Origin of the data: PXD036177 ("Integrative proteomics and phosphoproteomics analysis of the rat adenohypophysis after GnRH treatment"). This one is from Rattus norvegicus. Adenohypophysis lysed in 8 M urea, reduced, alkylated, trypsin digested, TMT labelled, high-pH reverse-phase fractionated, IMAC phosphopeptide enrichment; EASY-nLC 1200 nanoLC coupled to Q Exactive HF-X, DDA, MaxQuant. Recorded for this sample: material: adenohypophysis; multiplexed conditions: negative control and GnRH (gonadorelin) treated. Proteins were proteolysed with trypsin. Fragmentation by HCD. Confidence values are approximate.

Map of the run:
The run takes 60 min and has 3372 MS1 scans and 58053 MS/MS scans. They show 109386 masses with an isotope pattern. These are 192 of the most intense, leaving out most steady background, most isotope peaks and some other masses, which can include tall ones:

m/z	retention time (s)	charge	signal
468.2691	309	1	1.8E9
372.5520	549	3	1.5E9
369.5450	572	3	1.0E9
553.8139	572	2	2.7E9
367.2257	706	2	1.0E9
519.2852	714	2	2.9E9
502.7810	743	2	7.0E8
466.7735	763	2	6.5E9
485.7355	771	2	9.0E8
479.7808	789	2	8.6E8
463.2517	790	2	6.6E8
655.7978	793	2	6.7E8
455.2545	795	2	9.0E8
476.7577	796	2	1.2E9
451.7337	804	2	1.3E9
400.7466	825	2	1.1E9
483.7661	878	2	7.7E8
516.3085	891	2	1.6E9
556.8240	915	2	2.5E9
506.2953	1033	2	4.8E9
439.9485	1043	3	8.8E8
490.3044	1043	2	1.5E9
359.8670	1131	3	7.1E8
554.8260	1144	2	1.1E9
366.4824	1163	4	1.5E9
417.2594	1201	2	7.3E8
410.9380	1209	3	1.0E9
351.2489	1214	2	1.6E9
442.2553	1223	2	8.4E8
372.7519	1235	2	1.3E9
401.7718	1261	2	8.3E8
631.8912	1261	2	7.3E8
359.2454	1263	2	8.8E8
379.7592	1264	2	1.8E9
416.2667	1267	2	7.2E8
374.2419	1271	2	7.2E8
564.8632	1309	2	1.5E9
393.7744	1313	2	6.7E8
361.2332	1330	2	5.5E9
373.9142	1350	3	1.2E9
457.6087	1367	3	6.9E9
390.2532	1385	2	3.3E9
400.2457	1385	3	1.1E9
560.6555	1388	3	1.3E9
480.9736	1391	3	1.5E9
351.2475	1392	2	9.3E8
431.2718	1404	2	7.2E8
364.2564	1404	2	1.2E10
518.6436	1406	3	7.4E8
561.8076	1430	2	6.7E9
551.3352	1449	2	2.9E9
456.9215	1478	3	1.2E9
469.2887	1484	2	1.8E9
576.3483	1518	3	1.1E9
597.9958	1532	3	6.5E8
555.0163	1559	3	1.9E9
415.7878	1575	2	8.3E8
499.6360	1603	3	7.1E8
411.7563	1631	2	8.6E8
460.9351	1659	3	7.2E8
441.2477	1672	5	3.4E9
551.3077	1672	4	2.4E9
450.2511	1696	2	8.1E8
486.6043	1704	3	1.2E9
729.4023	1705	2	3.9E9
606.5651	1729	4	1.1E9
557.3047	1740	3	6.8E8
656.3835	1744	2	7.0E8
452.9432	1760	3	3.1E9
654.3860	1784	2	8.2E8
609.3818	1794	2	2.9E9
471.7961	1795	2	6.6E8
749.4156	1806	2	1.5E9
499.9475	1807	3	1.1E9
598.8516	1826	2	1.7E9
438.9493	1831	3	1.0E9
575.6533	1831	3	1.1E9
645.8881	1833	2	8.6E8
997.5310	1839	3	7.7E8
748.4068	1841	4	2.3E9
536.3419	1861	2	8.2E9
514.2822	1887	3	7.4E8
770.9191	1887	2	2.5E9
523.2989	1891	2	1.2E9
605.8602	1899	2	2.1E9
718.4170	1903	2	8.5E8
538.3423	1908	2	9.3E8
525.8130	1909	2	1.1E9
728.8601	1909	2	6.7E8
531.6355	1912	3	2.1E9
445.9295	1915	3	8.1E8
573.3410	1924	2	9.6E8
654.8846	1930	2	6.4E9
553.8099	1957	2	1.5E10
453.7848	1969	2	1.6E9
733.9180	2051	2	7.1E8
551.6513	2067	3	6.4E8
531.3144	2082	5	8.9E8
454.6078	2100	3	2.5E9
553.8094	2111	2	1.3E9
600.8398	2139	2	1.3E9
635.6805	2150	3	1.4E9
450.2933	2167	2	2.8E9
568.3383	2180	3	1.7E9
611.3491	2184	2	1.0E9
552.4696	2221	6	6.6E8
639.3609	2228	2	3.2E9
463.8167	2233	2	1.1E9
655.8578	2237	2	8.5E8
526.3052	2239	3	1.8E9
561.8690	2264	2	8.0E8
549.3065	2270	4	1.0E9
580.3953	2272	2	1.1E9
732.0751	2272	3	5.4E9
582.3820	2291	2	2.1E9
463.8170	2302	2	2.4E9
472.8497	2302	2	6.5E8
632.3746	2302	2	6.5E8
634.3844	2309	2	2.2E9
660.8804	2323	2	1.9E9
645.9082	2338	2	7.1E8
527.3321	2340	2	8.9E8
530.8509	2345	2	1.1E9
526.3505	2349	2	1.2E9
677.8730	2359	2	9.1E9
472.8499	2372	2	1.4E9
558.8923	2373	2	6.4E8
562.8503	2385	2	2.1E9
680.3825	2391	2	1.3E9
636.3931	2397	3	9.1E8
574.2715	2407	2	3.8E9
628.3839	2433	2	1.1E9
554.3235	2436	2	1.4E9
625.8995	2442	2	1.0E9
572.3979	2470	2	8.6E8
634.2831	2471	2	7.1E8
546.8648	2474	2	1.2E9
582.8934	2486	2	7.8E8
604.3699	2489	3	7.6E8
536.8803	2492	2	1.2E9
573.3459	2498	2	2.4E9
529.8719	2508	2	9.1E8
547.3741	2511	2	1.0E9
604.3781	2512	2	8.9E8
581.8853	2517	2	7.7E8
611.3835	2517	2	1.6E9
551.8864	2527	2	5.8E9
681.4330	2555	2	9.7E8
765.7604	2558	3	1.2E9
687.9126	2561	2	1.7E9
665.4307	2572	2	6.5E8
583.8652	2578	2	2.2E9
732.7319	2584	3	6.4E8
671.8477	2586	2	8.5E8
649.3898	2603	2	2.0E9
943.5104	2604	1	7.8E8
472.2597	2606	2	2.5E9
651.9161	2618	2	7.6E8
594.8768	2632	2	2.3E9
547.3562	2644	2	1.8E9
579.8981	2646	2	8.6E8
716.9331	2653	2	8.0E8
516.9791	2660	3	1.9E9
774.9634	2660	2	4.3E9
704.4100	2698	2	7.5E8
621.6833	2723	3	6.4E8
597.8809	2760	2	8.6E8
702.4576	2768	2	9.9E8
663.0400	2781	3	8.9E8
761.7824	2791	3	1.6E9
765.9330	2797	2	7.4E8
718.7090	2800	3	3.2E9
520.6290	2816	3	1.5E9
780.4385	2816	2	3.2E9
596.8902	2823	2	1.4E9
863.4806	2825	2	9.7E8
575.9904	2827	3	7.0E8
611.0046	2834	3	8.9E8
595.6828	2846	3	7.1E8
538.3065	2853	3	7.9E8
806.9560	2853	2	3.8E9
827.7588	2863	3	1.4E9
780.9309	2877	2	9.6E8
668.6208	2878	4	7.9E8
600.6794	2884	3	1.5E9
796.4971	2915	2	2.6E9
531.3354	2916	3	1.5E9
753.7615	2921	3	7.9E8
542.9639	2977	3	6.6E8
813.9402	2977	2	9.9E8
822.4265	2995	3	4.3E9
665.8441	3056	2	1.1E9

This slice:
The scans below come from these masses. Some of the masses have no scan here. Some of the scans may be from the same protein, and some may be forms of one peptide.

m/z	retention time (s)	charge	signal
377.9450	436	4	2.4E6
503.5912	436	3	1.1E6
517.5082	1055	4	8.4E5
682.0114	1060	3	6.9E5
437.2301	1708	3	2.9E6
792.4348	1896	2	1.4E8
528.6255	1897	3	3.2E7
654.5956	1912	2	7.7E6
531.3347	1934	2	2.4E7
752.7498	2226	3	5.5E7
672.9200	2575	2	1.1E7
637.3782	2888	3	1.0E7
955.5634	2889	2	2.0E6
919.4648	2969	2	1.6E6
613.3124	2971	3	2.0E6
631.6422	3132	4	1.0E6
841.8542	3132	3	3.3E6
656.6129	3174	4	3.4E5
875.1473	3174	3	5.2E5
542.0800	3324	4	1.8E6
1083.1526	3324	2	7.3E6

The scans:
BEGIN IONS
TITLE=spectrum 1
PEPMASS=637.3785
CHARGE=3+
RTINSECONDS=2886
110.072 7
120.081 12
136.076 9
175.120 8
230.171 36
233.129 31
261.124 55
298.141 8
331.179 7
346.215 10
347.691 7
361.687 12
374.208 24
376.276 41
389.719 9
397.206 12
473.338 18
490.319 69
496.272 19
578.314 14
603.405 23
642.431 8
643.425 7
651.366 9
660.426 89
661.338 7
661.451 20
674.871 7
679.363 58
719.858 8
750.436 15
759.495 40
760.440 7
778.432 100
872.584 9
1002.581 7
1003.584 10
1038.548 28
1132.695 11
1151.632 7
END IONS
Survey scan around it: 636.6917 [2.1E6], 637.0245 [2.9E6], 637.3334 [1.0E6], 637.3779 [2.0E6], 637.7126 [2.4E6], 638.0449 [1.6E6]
Interpretation: [+229.1629]-SFNTVPYIVGINK[+229.1629]
Confidence: 99%
Alternative assignments: -
Source protein: Carboxylesterase 1D (Ces1d, P16303)
Identified fragments: 120.081 (imm(F)) | 136.076 (imm(Y)) | 230.171 (intact tag) | 233.129 (internal PY-CO) | 261.124 (internal PY) | 374.208 (internal PYI) | 376.276 (y1) | 490.319 (y2) | 578.314 (b3) | 603.405 (y3) | 651.366 (a4) | 660.426 (y4) | 679.363 (b4) | 750.436 (a5) | 759.495 (y5) | 778.432 (b5) | 872.584 (y6) | 1038.548 (b7) | 1132.695 (y8) | 1151.632 (b8)

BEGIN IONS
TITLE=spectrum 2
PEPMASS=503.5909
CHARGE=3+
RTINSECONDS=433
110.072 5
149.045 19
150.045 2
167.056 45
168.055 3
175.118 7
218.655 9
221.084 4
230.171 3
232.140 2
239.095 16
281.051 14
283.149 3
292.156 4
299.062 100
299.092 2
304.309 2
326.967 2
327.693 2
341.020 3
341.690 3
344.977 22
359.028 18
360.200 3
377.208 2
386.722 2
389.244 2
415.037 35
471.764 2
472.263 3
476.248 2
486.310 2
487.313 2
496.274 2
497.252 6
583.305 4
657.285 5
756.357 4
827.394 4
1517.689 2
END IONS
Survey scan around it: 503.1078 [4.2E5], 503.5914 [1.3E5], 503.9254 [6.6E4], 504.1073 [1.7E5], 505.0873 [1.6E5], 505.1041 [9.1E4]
Interpretation: [+229.1629]-EHSVAVC[+57.0215]HQGR
Confidence: 90%
Alternative assignments: -
Source protein: Herc6 protein (Herc6, Q5U2P8)
Identified fragments: 110.072 (imm(H)) | 175.118 (y1) | 230.171 (intact tag) | 232.140 (y2) | 283.149 (b3-H2O++) | 292.156 (b3++) | 341.690 (b4++) | 360.200 (y3) | 377.208 (b5++) | 496.274 (b2) | 497.252 (y4) | 583.305 (b3) | 657.285 (y5) | 756.357 (y6) | 827.394 (y7)

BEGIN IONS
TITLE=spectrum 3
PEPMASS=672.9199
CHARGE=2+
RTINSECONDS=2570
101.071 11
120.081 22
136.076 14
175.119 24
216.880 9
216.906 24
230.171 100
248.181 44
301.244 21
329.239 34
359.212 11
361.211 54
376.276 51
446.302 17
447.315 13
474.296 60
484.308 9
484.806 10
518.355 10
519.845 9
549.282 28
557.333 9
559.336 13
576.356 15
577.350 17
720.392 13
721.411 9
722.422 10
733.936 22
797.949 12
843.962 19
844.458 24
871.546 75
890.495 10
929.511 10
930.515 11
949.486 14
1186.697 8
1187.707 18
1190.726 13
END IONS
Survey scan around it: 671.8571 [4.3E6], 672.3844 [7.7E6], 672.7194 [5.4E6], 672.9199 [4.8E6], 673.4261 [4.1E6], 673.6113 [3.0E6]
Interpretation: [+229.1629]-MIPVVAEK[+229.1629]
Confidence: 99%
Alternative assignments: -
Source protein: Carboxylesterase 1D (Ces1d, P16303)
Identified fragments: 230.171 (intact tag) | 361.211 (b1) | 376.276 (y1) | 446.302 (a2) | 474.296 (b2) | 484.308 (y7-NH3++) | 484.806 (y7-NH3++ isotope) | 576.356 (y3) | 871.546 (y6)

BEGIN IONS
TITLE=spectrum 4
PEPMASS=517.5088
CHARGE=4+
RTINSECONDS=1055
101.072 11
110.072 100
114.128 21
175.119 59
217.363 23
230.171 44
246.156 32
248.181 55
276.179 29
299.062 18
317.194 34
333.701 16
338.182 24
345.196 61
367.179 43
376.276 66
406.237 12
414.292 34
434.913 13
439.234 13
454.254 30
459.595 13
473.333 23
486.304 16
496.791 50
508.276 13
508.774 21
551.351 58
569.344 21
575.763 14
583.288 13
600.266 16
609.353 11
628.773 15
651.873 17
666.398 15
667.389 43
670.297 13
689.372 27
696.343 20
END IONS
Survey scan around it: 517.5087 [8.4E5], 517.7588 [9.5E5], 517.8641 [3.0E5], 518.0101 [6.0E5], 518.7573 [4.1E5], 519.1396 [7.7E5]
Interpretation: [+229.1629]-IAHIM[+15.9949]GPPDRC[+47.9847]EHAAR
Confidence: 80%
Alternative assignments: -
Source protein: Far upstream element-binding protein 2 (Khsrp, Q99PF5), if the peptide is right
Identified fragments: 110.072 (imm(H)) | 175.119 (y1) | 230.171 (intact tag) | 246.156 (y2) | 276.179 (b3++) | 317.194 (y3) | 406.237 (b5++) | 414.292 (b2) | 454.254 (y4) | 551.351 (b3) | 583.288 (y5) | 600.266 (y10++) | 628.773 (y11++)

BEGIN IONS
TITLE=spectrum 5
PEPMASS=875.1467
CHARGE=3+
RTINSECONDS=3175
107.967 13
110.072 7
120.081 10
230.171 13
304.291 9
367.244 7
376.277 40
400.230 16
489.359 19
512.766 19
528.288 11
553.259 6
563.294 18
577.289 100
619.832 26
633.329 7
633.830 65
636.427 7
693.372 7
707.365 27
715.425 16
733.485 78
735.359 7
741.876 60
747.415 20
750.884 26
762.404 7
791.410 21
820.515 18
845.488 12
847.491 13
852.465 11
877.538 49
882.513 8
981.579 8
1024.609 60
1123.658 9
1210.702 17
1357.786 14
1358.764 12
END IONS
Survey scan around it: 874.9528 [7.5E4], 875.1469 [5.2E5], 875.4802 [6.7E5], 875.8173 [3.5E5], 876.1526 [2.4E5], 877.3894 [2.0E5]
Interpretation: [+229.1629]-TVIGDHGDELFSVFGSPFLK[+229.1629]
Confidence: 65%
Alternative assignments: [+229.1629]-TVIGDHGDEIFSVFGSPFLK[+229.1629] (prob. 35%)
Leucine and isoleucine cannot be told apart here.
Source protein: Carboxylesterase 1D (Ces1d, P16303)
Identified fragments (first sequence): 110.072 (imm(H)) | 120.081 (imm(F)) | 230.171 (intact tag) | 367.244 (y4++) | 376.277 (y1) | 489.359 (y2) | 512.766 (b8++) | 577.289 (b9++) | 633.830 (b10++) | 636.427 (y3) | 707.365 (b11++) | 715.425 (b5) | 733.485 (y4) | 741.876 (b12-H2O++) | 750.884 (b12++) | 791.410 (b13-H2O++) | 820.515 (y5) | 852.465 (b6) | 877.538 (y6) | 1024.609 (y7) | 1123.658 (y8) | 1210.702 (y9) | 1357.786 (y10)

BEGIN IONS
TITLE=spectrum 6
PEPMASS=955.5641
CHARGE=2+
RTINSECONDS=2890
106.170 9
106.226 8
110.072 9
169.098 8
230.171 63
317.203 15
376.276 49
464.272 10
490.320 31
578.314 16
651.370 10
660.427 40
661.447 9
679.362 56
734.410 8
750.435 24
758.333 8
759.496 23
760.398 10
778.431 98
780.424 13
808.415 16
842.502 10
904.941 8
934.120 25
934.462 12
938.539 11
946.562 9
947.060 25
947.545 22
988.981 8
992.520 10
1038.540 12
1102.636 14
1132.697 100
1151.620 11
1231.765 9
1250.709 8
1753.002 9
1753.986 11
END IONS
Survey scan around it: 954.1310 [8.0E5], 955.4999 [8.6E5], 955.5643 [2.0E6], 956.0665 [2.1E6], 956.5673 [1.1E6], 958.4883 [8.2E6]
The same neutral mass as scan 1, in a different charge state and at about the same time. Shared peaks include scan 1's b4, b5, b7, y1, y2, y4, y5 and y8.
Interpretation: [+229.1629]-SFNTVPYIVGINK[+229.1629]
Confidence: 99%
Alternative assignments: -
Source protein: Carboxylesterase 1D (Ces1d, P16303)
Identified fragments: 230.171 (intact tag) | 317.203 (b1) | 376.276 (y1) | 464.272 (b2) | 490.320 (y2) | 578.314 (b3) | 651.370 (a4) | 660.427 (y4) | 679.362 (b4) | 750.435 (a5) | 759.496 (y5) | 778.431 (b5) | 946.562 (p-H2O++) | 947.060 (p-NH3++) | 1038.540 (b7) | 1132.697 (y8) | 1231.765 (y9) | 1250.709 (b9)

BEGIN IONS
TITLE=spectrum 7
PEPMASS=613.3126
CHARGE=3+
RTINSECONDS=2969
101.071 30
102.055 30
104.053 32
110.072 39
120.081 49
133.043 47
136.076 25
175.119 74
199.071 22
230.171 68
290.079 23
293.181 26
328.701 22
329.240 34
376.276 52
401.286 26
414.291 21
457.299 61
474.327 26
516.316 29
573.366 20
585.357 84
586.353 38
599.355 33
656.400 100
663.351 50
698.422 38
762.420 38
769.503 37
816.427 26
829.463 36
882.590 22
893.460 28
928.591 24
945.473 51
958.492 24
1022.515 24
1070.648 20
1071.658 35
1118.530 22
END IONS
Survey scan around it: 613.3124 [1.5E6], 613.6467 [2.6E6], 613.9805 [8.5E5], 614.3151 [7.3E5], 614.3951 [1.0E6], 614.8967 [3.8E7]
Interpretation: [+229.1629]-VQQAC[+57.0215]EMVM[+15.9949]DILR
Confidence: 99%
Alternative assignments: -
Source protein: Far upstream element-binding protein 2 (Khsrp, Q99PF5)
Identified fragments: 101.071 (imm(Q)) | 102.055 (imm(E)) | 104.053 (imm(M)) | 133.043 (imm(C(cam))) | 175.119 (y1) | 230.171 (intact tag) | 290.079 (internal C[+57.0215]E) | 329.240 (b1) | 401.286 (y3) | 457.299 (b2) | 516.316 (y4) | 585.357 (b3) | 599.355 (y5-CH4SO) | 656.400 (b4) | 663.351 (y5) | 698.422 (y6-CH4SO) | 762.420 (y6) | 816.427 (b5) | 829.463 (y7-CH4SO) | 893.460 (y7) | 945.473 (b6) | 1118.530 (y9-CH4SO)

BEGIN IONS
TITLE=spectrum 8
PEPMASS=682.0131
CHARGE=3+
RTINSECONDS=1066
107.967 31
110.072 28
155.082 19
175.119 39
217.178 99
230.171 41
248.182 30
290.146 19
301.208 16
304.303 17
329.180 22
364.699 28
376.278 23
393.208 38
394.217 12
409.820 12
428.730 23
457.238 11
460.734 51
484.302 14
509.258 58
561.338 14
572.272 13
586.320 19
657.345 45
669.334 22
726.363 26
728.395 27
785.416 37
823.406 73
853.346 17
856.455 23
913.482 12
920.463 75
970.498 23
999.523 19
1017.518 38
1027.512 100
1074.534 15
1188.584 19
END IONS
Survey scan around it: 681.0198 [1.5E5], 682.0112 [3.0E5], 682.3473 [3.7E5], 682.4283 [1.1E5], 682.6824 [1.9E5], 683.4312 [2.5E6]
Interpretation: [+229.1629]-AGGGGGAAGAGGGPPPGPPGAGDR
Confidence: 99%
Alternative assignments: -
Source protein: Far upstream element-binding protein 2 (Khsrp, Q99PF5)
Identified fragments: 155.082 (internal GP) | 175.119 (y1) | 230.171 (intact tag) | 290.146 (y2) | 301.208 (b1) | 460.734 (y10++) | 509.258 (y11++) | 572.272 (y6) | 586.320 (b6) | 657.345 (b7) | 669.334 (y7) | 726.363 (y8) | 728.395 (b8) | 785.416 (b9) | 823.406 (y9) | 856.455 (b10) | 913.482 (b11) | 920.463 (y10) | 970.498 (b12) | 999.523 (a13) | 1017.518 (y11) | 1027.512 (b13) | 1074.534 (y12) | 1188.584 (y14)

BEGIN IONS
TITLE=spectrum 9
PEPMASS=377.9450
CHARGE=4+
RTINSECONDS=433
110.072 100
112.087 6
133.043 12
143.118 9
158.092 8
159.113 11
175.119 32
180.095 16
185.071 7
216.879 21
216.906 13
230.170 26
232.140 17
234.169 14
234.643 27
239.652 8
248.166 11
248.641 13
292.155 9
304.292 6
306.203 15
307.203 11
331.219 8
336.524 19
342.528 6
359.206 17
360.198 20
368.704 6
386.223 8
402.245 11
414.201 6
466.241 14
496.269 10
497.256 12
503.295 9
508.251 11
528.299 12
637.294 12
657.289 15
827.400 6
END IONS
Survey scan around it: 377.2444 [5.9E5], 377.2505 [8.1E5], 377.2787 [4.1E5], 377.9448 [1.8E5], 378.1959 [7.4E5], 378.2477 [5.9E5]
Same neutral mass as scan 2, in a different charge state and at about the same time. The peaks in common include scan 2's b2, b3++, y1, y2, y3, y4, y5 and y7.
Interpretation: [+229.1629]-EHSVAVC[+57.0215]HQGR
Confidence: 99%
Alternative assignments: -
Source protein: Herc6 protein (Herc6, Q5U2P8)
Identified fragments: 110.072 (imm(H)) | 112.087 (imm(R-NH3)) | 133.043 (imm(C(cam))) | 158.092 (y1-NH3) | 175.119 (y1) | 230.170 (intact tag) | 232.140 (y2) | 248.641 (b2++) | 292.155 (b3++) | 331.219 (a1) | 359.206 (b1) | 360.198 (y3) | 414.201 (y7++) | 496.269 (b2) | 497.256 (y4) | 657.289 (y5) | 827.400 (y7)

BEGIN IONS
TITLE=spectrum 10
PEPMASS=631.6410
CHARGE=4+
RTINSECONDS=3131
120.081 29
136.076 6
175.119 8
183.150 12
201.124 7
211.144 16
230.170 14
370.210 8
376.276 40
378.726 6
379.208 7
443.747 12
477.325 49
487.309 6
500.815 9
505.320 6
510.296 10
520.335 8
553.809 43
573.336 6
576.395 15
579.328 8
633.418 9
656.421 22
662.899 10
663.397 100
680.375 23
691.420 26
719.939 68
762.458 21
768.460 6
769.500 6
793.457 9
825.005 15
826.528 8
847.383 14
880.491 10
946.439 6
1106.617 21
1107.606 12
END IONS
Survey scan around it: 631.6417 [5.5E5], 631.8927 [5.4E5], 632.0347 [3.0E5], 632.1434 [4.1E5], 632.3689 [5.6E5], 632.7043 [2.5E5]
Interpretation: [+229.1629]-K[+229.1629]EGGLGPLN[+0.9840]IPLLADVTK[+229.1629]
Confidence: 95%
Alternative assignments: -
Source protein: Peroxiredoxin-2 (Prdx2, P35704)
Identified fragments: 183.150 (internal PL-CO) | 201.124 (internal VT) | 211.144 (internal PL) | 230.170 (intact tag) | 376.276 (y1) | 477.325 (y2) | 500.815 (b6++) | 510.296 (internal PLLAD) | 576.395 (y3) | 663.397 (b9++) | 691.420 (y4) | 719.939 (b10++) | 762.458 (y5) | 768.460 (b11++) | 825.005 (b12++)

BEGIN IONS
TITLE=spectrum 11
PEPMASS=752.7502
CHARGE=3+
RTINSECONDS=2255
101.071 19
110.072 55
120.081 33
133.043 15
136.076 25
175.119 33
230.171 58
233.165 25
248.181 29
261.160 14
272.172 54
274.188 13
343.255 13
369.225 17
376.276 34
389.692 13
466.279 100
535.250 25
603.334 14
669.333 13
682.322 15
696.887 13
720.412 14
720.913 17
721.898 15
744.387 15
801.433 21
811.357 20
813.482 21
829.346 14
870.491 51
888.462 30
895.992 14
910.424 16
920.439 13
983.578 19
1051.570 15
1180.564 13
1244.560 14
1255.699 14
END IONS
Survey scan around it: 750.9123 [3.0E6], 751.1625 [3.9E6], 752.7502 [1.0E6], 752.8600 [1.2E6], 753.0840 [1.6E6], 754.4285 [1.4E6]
Interpretation: [+229.1629]-LASQGDSIGSQLGPIHPPPR
Confidence: 99%
Alternative assignments: -
Source protein: Far upstream element-binding protein 2 (Khsrp, Q99PF5)
Identified fragments: 101.071 (imm(Q)) | 110.072 (imm(H)) | 175.119 (y1) | 230.171 (intact tag) | 272.172 (y2) | 343.255 (b1) | 369.225 (y3) | 466.279 (y4) | 603.334 (y5) | 801.433 (b6) | 813.482 (y7) | 870.491 (y8) | 888.462 (b7) | 895.992 (b16++) | 983.578 (y9) | 1255.699 (y12)

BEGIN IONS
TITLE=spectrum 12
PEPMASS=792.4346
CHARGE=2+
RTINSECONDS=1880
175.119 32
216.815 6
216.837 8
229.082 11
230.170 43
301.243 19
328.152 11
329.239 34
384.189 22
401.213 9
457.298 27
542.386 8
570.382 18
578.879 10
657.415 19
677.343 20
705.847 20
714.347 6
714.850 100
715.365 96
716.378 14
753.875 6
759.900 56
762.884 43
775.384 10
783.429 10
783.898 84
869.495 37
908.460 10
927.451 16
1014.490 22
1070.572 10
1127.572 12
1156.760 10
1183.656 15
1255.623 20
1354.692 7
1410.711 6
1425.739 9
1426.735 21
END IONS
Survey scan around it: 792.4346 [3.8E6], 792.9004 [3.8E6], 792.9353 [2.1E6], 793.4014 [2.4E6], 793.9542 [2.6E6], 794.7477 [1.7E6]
Interpretation: [+229.1629]-VQISPDSGGLPER
Confidence: 99%
Alternative assignments: -
Source protein: Far upstream element-binding protein 2 (Khsrp, Q99PF5)
Identified fragments: 175.119 (y1) | 230.170 (intact tag) | 301.243 (a1) | 329.239 (b1) | 384.189 (y3-NH3) | 401.213 (y3) | 457.298 (b2) | 542.386 (a3) | 570.382 (b3) | 657.415 (b4) | 783.429 (p-H2O++) | 869.495 (b6) | 927.451 (y9) | 1014.490 (y10) | 1070.572 (b9) | 1127.572 (y11) | 1183.656 (b10) | 1255.623 (y12)

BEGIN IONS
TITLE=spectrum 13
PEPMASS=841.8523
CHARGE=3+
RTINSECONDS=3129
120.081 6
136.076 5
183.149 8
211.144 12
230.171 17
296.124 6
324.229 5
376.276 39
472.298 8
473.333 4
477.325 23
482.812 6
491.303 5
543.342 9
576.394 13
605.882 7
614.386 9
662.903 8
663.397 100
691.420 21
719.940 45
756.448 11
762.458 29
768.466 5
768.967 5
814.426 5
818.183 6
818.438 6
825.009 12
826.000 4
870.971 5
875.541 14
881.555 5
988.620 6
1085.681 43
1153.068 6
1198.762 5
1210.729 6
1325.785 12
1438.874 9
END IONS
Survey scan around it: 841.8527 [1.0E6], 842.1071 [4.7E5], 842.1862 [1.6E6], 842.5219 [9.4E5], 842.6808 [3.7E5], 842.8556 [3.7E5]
The same neutral mass as scan 10, in a different charge state and at about the same time. Shared peaks include that scan's b10++, b11++, b12++, y1, y2, y3, y4 and y5.
Interpretation: [+229.1629]-K[+229.1629]EGGLGPLN[+0.9840]IPLLADVTK[+229.1629]
Confidence: 98%
Alternative assignments: -
Source protein: Peroxiredoxin-2 (Prdx2, P35704)
Identified fragments: 183.149 (internal PL-CO) | 211.144 (internal PL) | 230.171 (intact tag) | 324.229 (internal IPL) | 376.276 (y1) | 472.298 (b5++) | 477.325 (y2) | 543.342 (y8++) | 576.394 (y3) | 605.882 (b8++) | 663.397 (b9++) | 691.420 (y4) | 719.940 (b10++) | 762.458 (y5) | 768.466 (b11++) | 768.967 (b11++ isotope) | 825.009 (b12++) | 875.541 (y6) | 881.555 (b13++) | 988.620 (y7) | 1085.681 (y8) | 1198.762 (y9) | 1325.785 (b9) | 1438.874 (b10)

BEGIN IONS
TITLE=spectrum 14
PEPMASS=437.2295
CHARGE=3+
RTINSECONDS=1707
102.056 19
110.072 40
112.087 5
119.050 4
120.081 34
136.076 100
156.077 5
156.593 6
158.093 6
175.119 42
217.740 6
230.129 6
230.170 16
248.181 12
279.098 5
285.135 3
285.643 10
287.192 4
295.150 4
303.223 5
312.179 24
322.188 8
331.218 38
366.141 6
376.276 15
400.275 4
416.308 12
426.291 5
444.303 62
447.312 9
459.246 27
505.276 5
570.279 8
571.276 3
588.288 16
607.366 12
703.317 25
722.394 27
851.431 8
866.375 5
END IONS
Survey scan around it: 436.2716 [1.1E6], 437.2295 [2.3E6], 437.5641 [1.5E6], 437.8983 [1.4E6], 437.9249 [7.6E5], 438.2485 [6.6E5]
Interpretation: [+229.1629]-TIYDEFHR
Confidence: 99%
Alternative assignments: -
Source protein: Herc6 protein (Herc6, Q5U2P8)
Identified fragments: 102.056 (imm(E)) | 110.072 (imm(H)) | 112.087 (imm(R-NH3)) | 120.081 (imm(F)) | 136.076 (imm(Y)) | 156.593 (y2++) | 158.093 (y1-NH3) | 175.119 (y1) | 230.129 (y3++) | 230.170 (intact tag) | 279.098 (internal YD) | 285.135 (internal FH) | 285.643 (y4-H2O++) | 295.150 (y2-NH3) | 303.223 (a1) | 312.179 (y2) | 331.218 (b1) | 416.308 (a2) | 426.291 (b2-H2O) | 444.303 (b2) | 459.246 (y3) | 570.279 (y4-H2O) | 588.288 (y4) | 607.366 (b3) | 703.317 (y5) | 722.394 (b4) | 851.431 (b5) | 866.375 (y6)

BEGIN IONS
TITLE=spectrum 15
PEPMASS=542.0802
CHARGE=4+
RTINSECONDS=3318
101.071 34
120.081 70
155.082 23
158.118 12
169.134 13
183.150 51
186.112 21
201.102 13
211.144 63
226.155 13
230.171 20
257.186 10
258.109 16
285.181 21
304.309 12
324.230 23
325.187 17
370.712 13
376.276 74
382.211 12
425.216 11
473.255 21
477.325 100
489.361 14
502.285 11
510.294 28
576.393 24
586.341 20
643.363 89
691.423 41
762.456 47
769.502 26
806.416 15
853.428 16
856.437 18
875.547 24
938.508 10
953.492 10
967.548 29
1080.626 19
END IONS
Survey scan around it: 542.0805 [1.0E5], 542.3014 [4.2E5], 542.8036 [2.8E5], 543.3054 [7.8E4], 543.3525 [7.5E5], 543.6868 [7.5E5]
Against scan 10, this peptide measures about 358.24 Da lighter. The peaks in common include scan 10's y1, y2, y3, y4 and y5.
Interpretation: [+229.1629]-EGGLGPLNIPLLADVTK[+229.1629]
Confidence: 99%
Alternative assignments: -
Source protein: Peroxiredoxin-2 (Prdx2, P35704)
Identified fragments: 155.082 (internal GP) | 183.150 (internal PL-CO) | 211.144 (internal PL) | 230.171 (intact tag) | 324.230 (internal IPL) | 325.187 (internal PLN) | 376.276 (y1) | 382.211 (internal GPLN) | 473.255 (b3) | 477.325 (y2) | 510.294 (internal PLLAD) | 576.393 (y3) | 586.341 (b4) | 643.363 (b5) | 691.423 (y4) | 762.456 (y5) | 875.547 (y6) | 967.548 (b8) | 1080.626 (b9)

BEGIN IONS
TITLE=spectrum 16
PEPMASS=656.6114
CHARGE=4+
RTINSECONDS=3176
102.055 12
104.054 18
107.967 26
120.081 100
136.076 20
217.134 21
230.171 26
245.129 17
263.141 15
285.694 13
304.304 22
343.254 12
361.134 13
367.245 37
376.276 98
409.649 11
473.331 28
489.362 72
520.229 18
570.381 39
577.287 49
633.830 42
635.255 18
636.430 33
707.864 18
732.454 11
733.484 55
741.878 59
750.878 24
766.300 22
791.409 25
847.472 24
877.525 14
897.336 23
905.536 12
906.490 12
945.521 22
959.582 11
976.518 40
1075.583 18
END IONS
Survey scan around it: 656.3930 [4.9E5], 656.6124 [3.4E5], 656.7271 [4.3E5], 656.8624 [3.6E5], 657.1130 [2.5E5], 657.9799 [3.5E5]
Interpretation: [+229.1629]-TVIGDHGDELFSVFGSPFLK[+229.1629]
Confidence: 60%
Alternative assignments: [+229.1629]-TVIGDHGDEIFSVFGSPFLK[+229.1629] (prob. 30%)
Leucine and isoleucine cannot be told apart here.
Source protein: Carboxylesterase 1D (Ces1d, P16303)
Identified fragments (first sequence): 102.055 (imm(E)) | 120.081 (imm(F)) | 217.134 (internal PF-CO) | 230.171 (intact tag) | 245.129 (internal PF) | 367.245 (y4++) | 376.276 (y1) | 489.362 (y2) | 577.287 (b9++) | 633.830 (b10++) | 636.430 (y3) | 733.484 (y4) | 741.878 (b12-H2O++) | 750.878 (b12++) | 791.409 (b13-H2O++) | 877.525 (y6)

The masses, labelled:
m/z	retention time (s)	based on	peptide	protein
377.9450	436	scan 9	[+229.1629]-EHSVAVC[+57.0215]HQGR	Herc6
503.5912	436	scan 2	[+229.1629]-EHSVAVC[+57.0215]HQGR	Herc6
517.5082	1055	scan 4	[+229.1629]-IAHIM[+15.9949]GPPDRC[+47.9847]EHAAR (uncertain)	Khsrp, if the peptide is right
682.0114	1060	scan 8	[+229.1629]-AGGGGGAAGAGGGPPPGPPGAGDR	Khsrp
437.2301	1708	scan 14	[+229.1629]-TIYDEFHR	Herc6
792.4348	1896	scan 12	[+229.1629]-VQISPDSGGLPER	Khsrp
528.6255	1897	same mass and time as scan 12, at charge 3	[+229.1629]-VQISPDSGGLPER	Khsrp
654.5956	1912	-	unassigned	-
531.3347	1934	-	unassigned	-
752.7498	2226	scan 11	[+229.1629]-LASQGDSIGSQLGPIHPPPR	Khsrp
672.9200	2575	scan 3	[+229.1629]-MIPVVAEK[+229.1629]	Ces1d
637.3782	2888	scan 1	[+229.1629]-SFNTVPYIVGINK[+229.1629]	Ces1d
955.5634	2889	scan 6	[+229.1629]-SFNTVPYIVGINK[+229.1629]	Ces1d
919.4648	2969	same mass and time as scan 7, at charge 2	[+229.1629]-VQQAC[+57.0215]EMVM[+15.9949]DILR	Khsrp
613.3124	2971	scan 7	[+229.1629]-VQQAC[+57.0215]EMVM[+15.9949]DILR	Khsrp
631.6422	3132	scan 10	[+229.1629]-K[+229.1629]EGGLGPLN[+0.9840]IPLLADVTK[+229.1629]	Prdx2
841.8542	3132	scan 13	[+229.1629]-K[+229.1629]EGGLGPLN[+0.9840]IPLLADVTK[+229.1629]	Prdx2
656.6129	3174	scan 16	[+229.1629]-TVIGDHGDELFSVFGSPFLK[+229.1629] (I or L uncertain)	Ces1d
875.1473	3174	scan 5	[+229.1629]-TVIGDHGDELFSVFGSPFLK[+229.1629] (I or L uncertain)	Ces1d
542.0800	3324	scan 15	[+229.1629]-EGGLGPLNIPLLADVTK[+229.1629]	Prdx2
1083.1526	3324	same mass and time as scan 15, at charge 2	[+229.1629]-EGGLGPLNIPLLADVTK[+229.1629]	Prdx2

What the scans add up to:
- Scans 1, 3, 5, 6 and 16: 3 peptides of Carboxylesterase 1D (Ces1d, P16303). These scans cover residues 339-351, 393-400 and 461-480 of its 565 residues.
- Scans 2, 9 and 14: 2 peptides of Herc6 protein (Herc6, Q5U2P8). These scans cover residues 90-100 and 886-893 of its 1034 residues.
- Scans 7, 8, 11 and 12: 4 peptides of Far upstream element-binding protein 2 (Khsrp, Q99PF5). These scans cover residues 17-40, 124-143, 179-191 and 293-305 of its 721 residues. Scan 4 may belong here too.
- Scans 10, 13 and 15: 2 peptides of Peroxiredoxin-2 (Prdx2, P35704). These scans cover residues 92-109 of its 198 residues.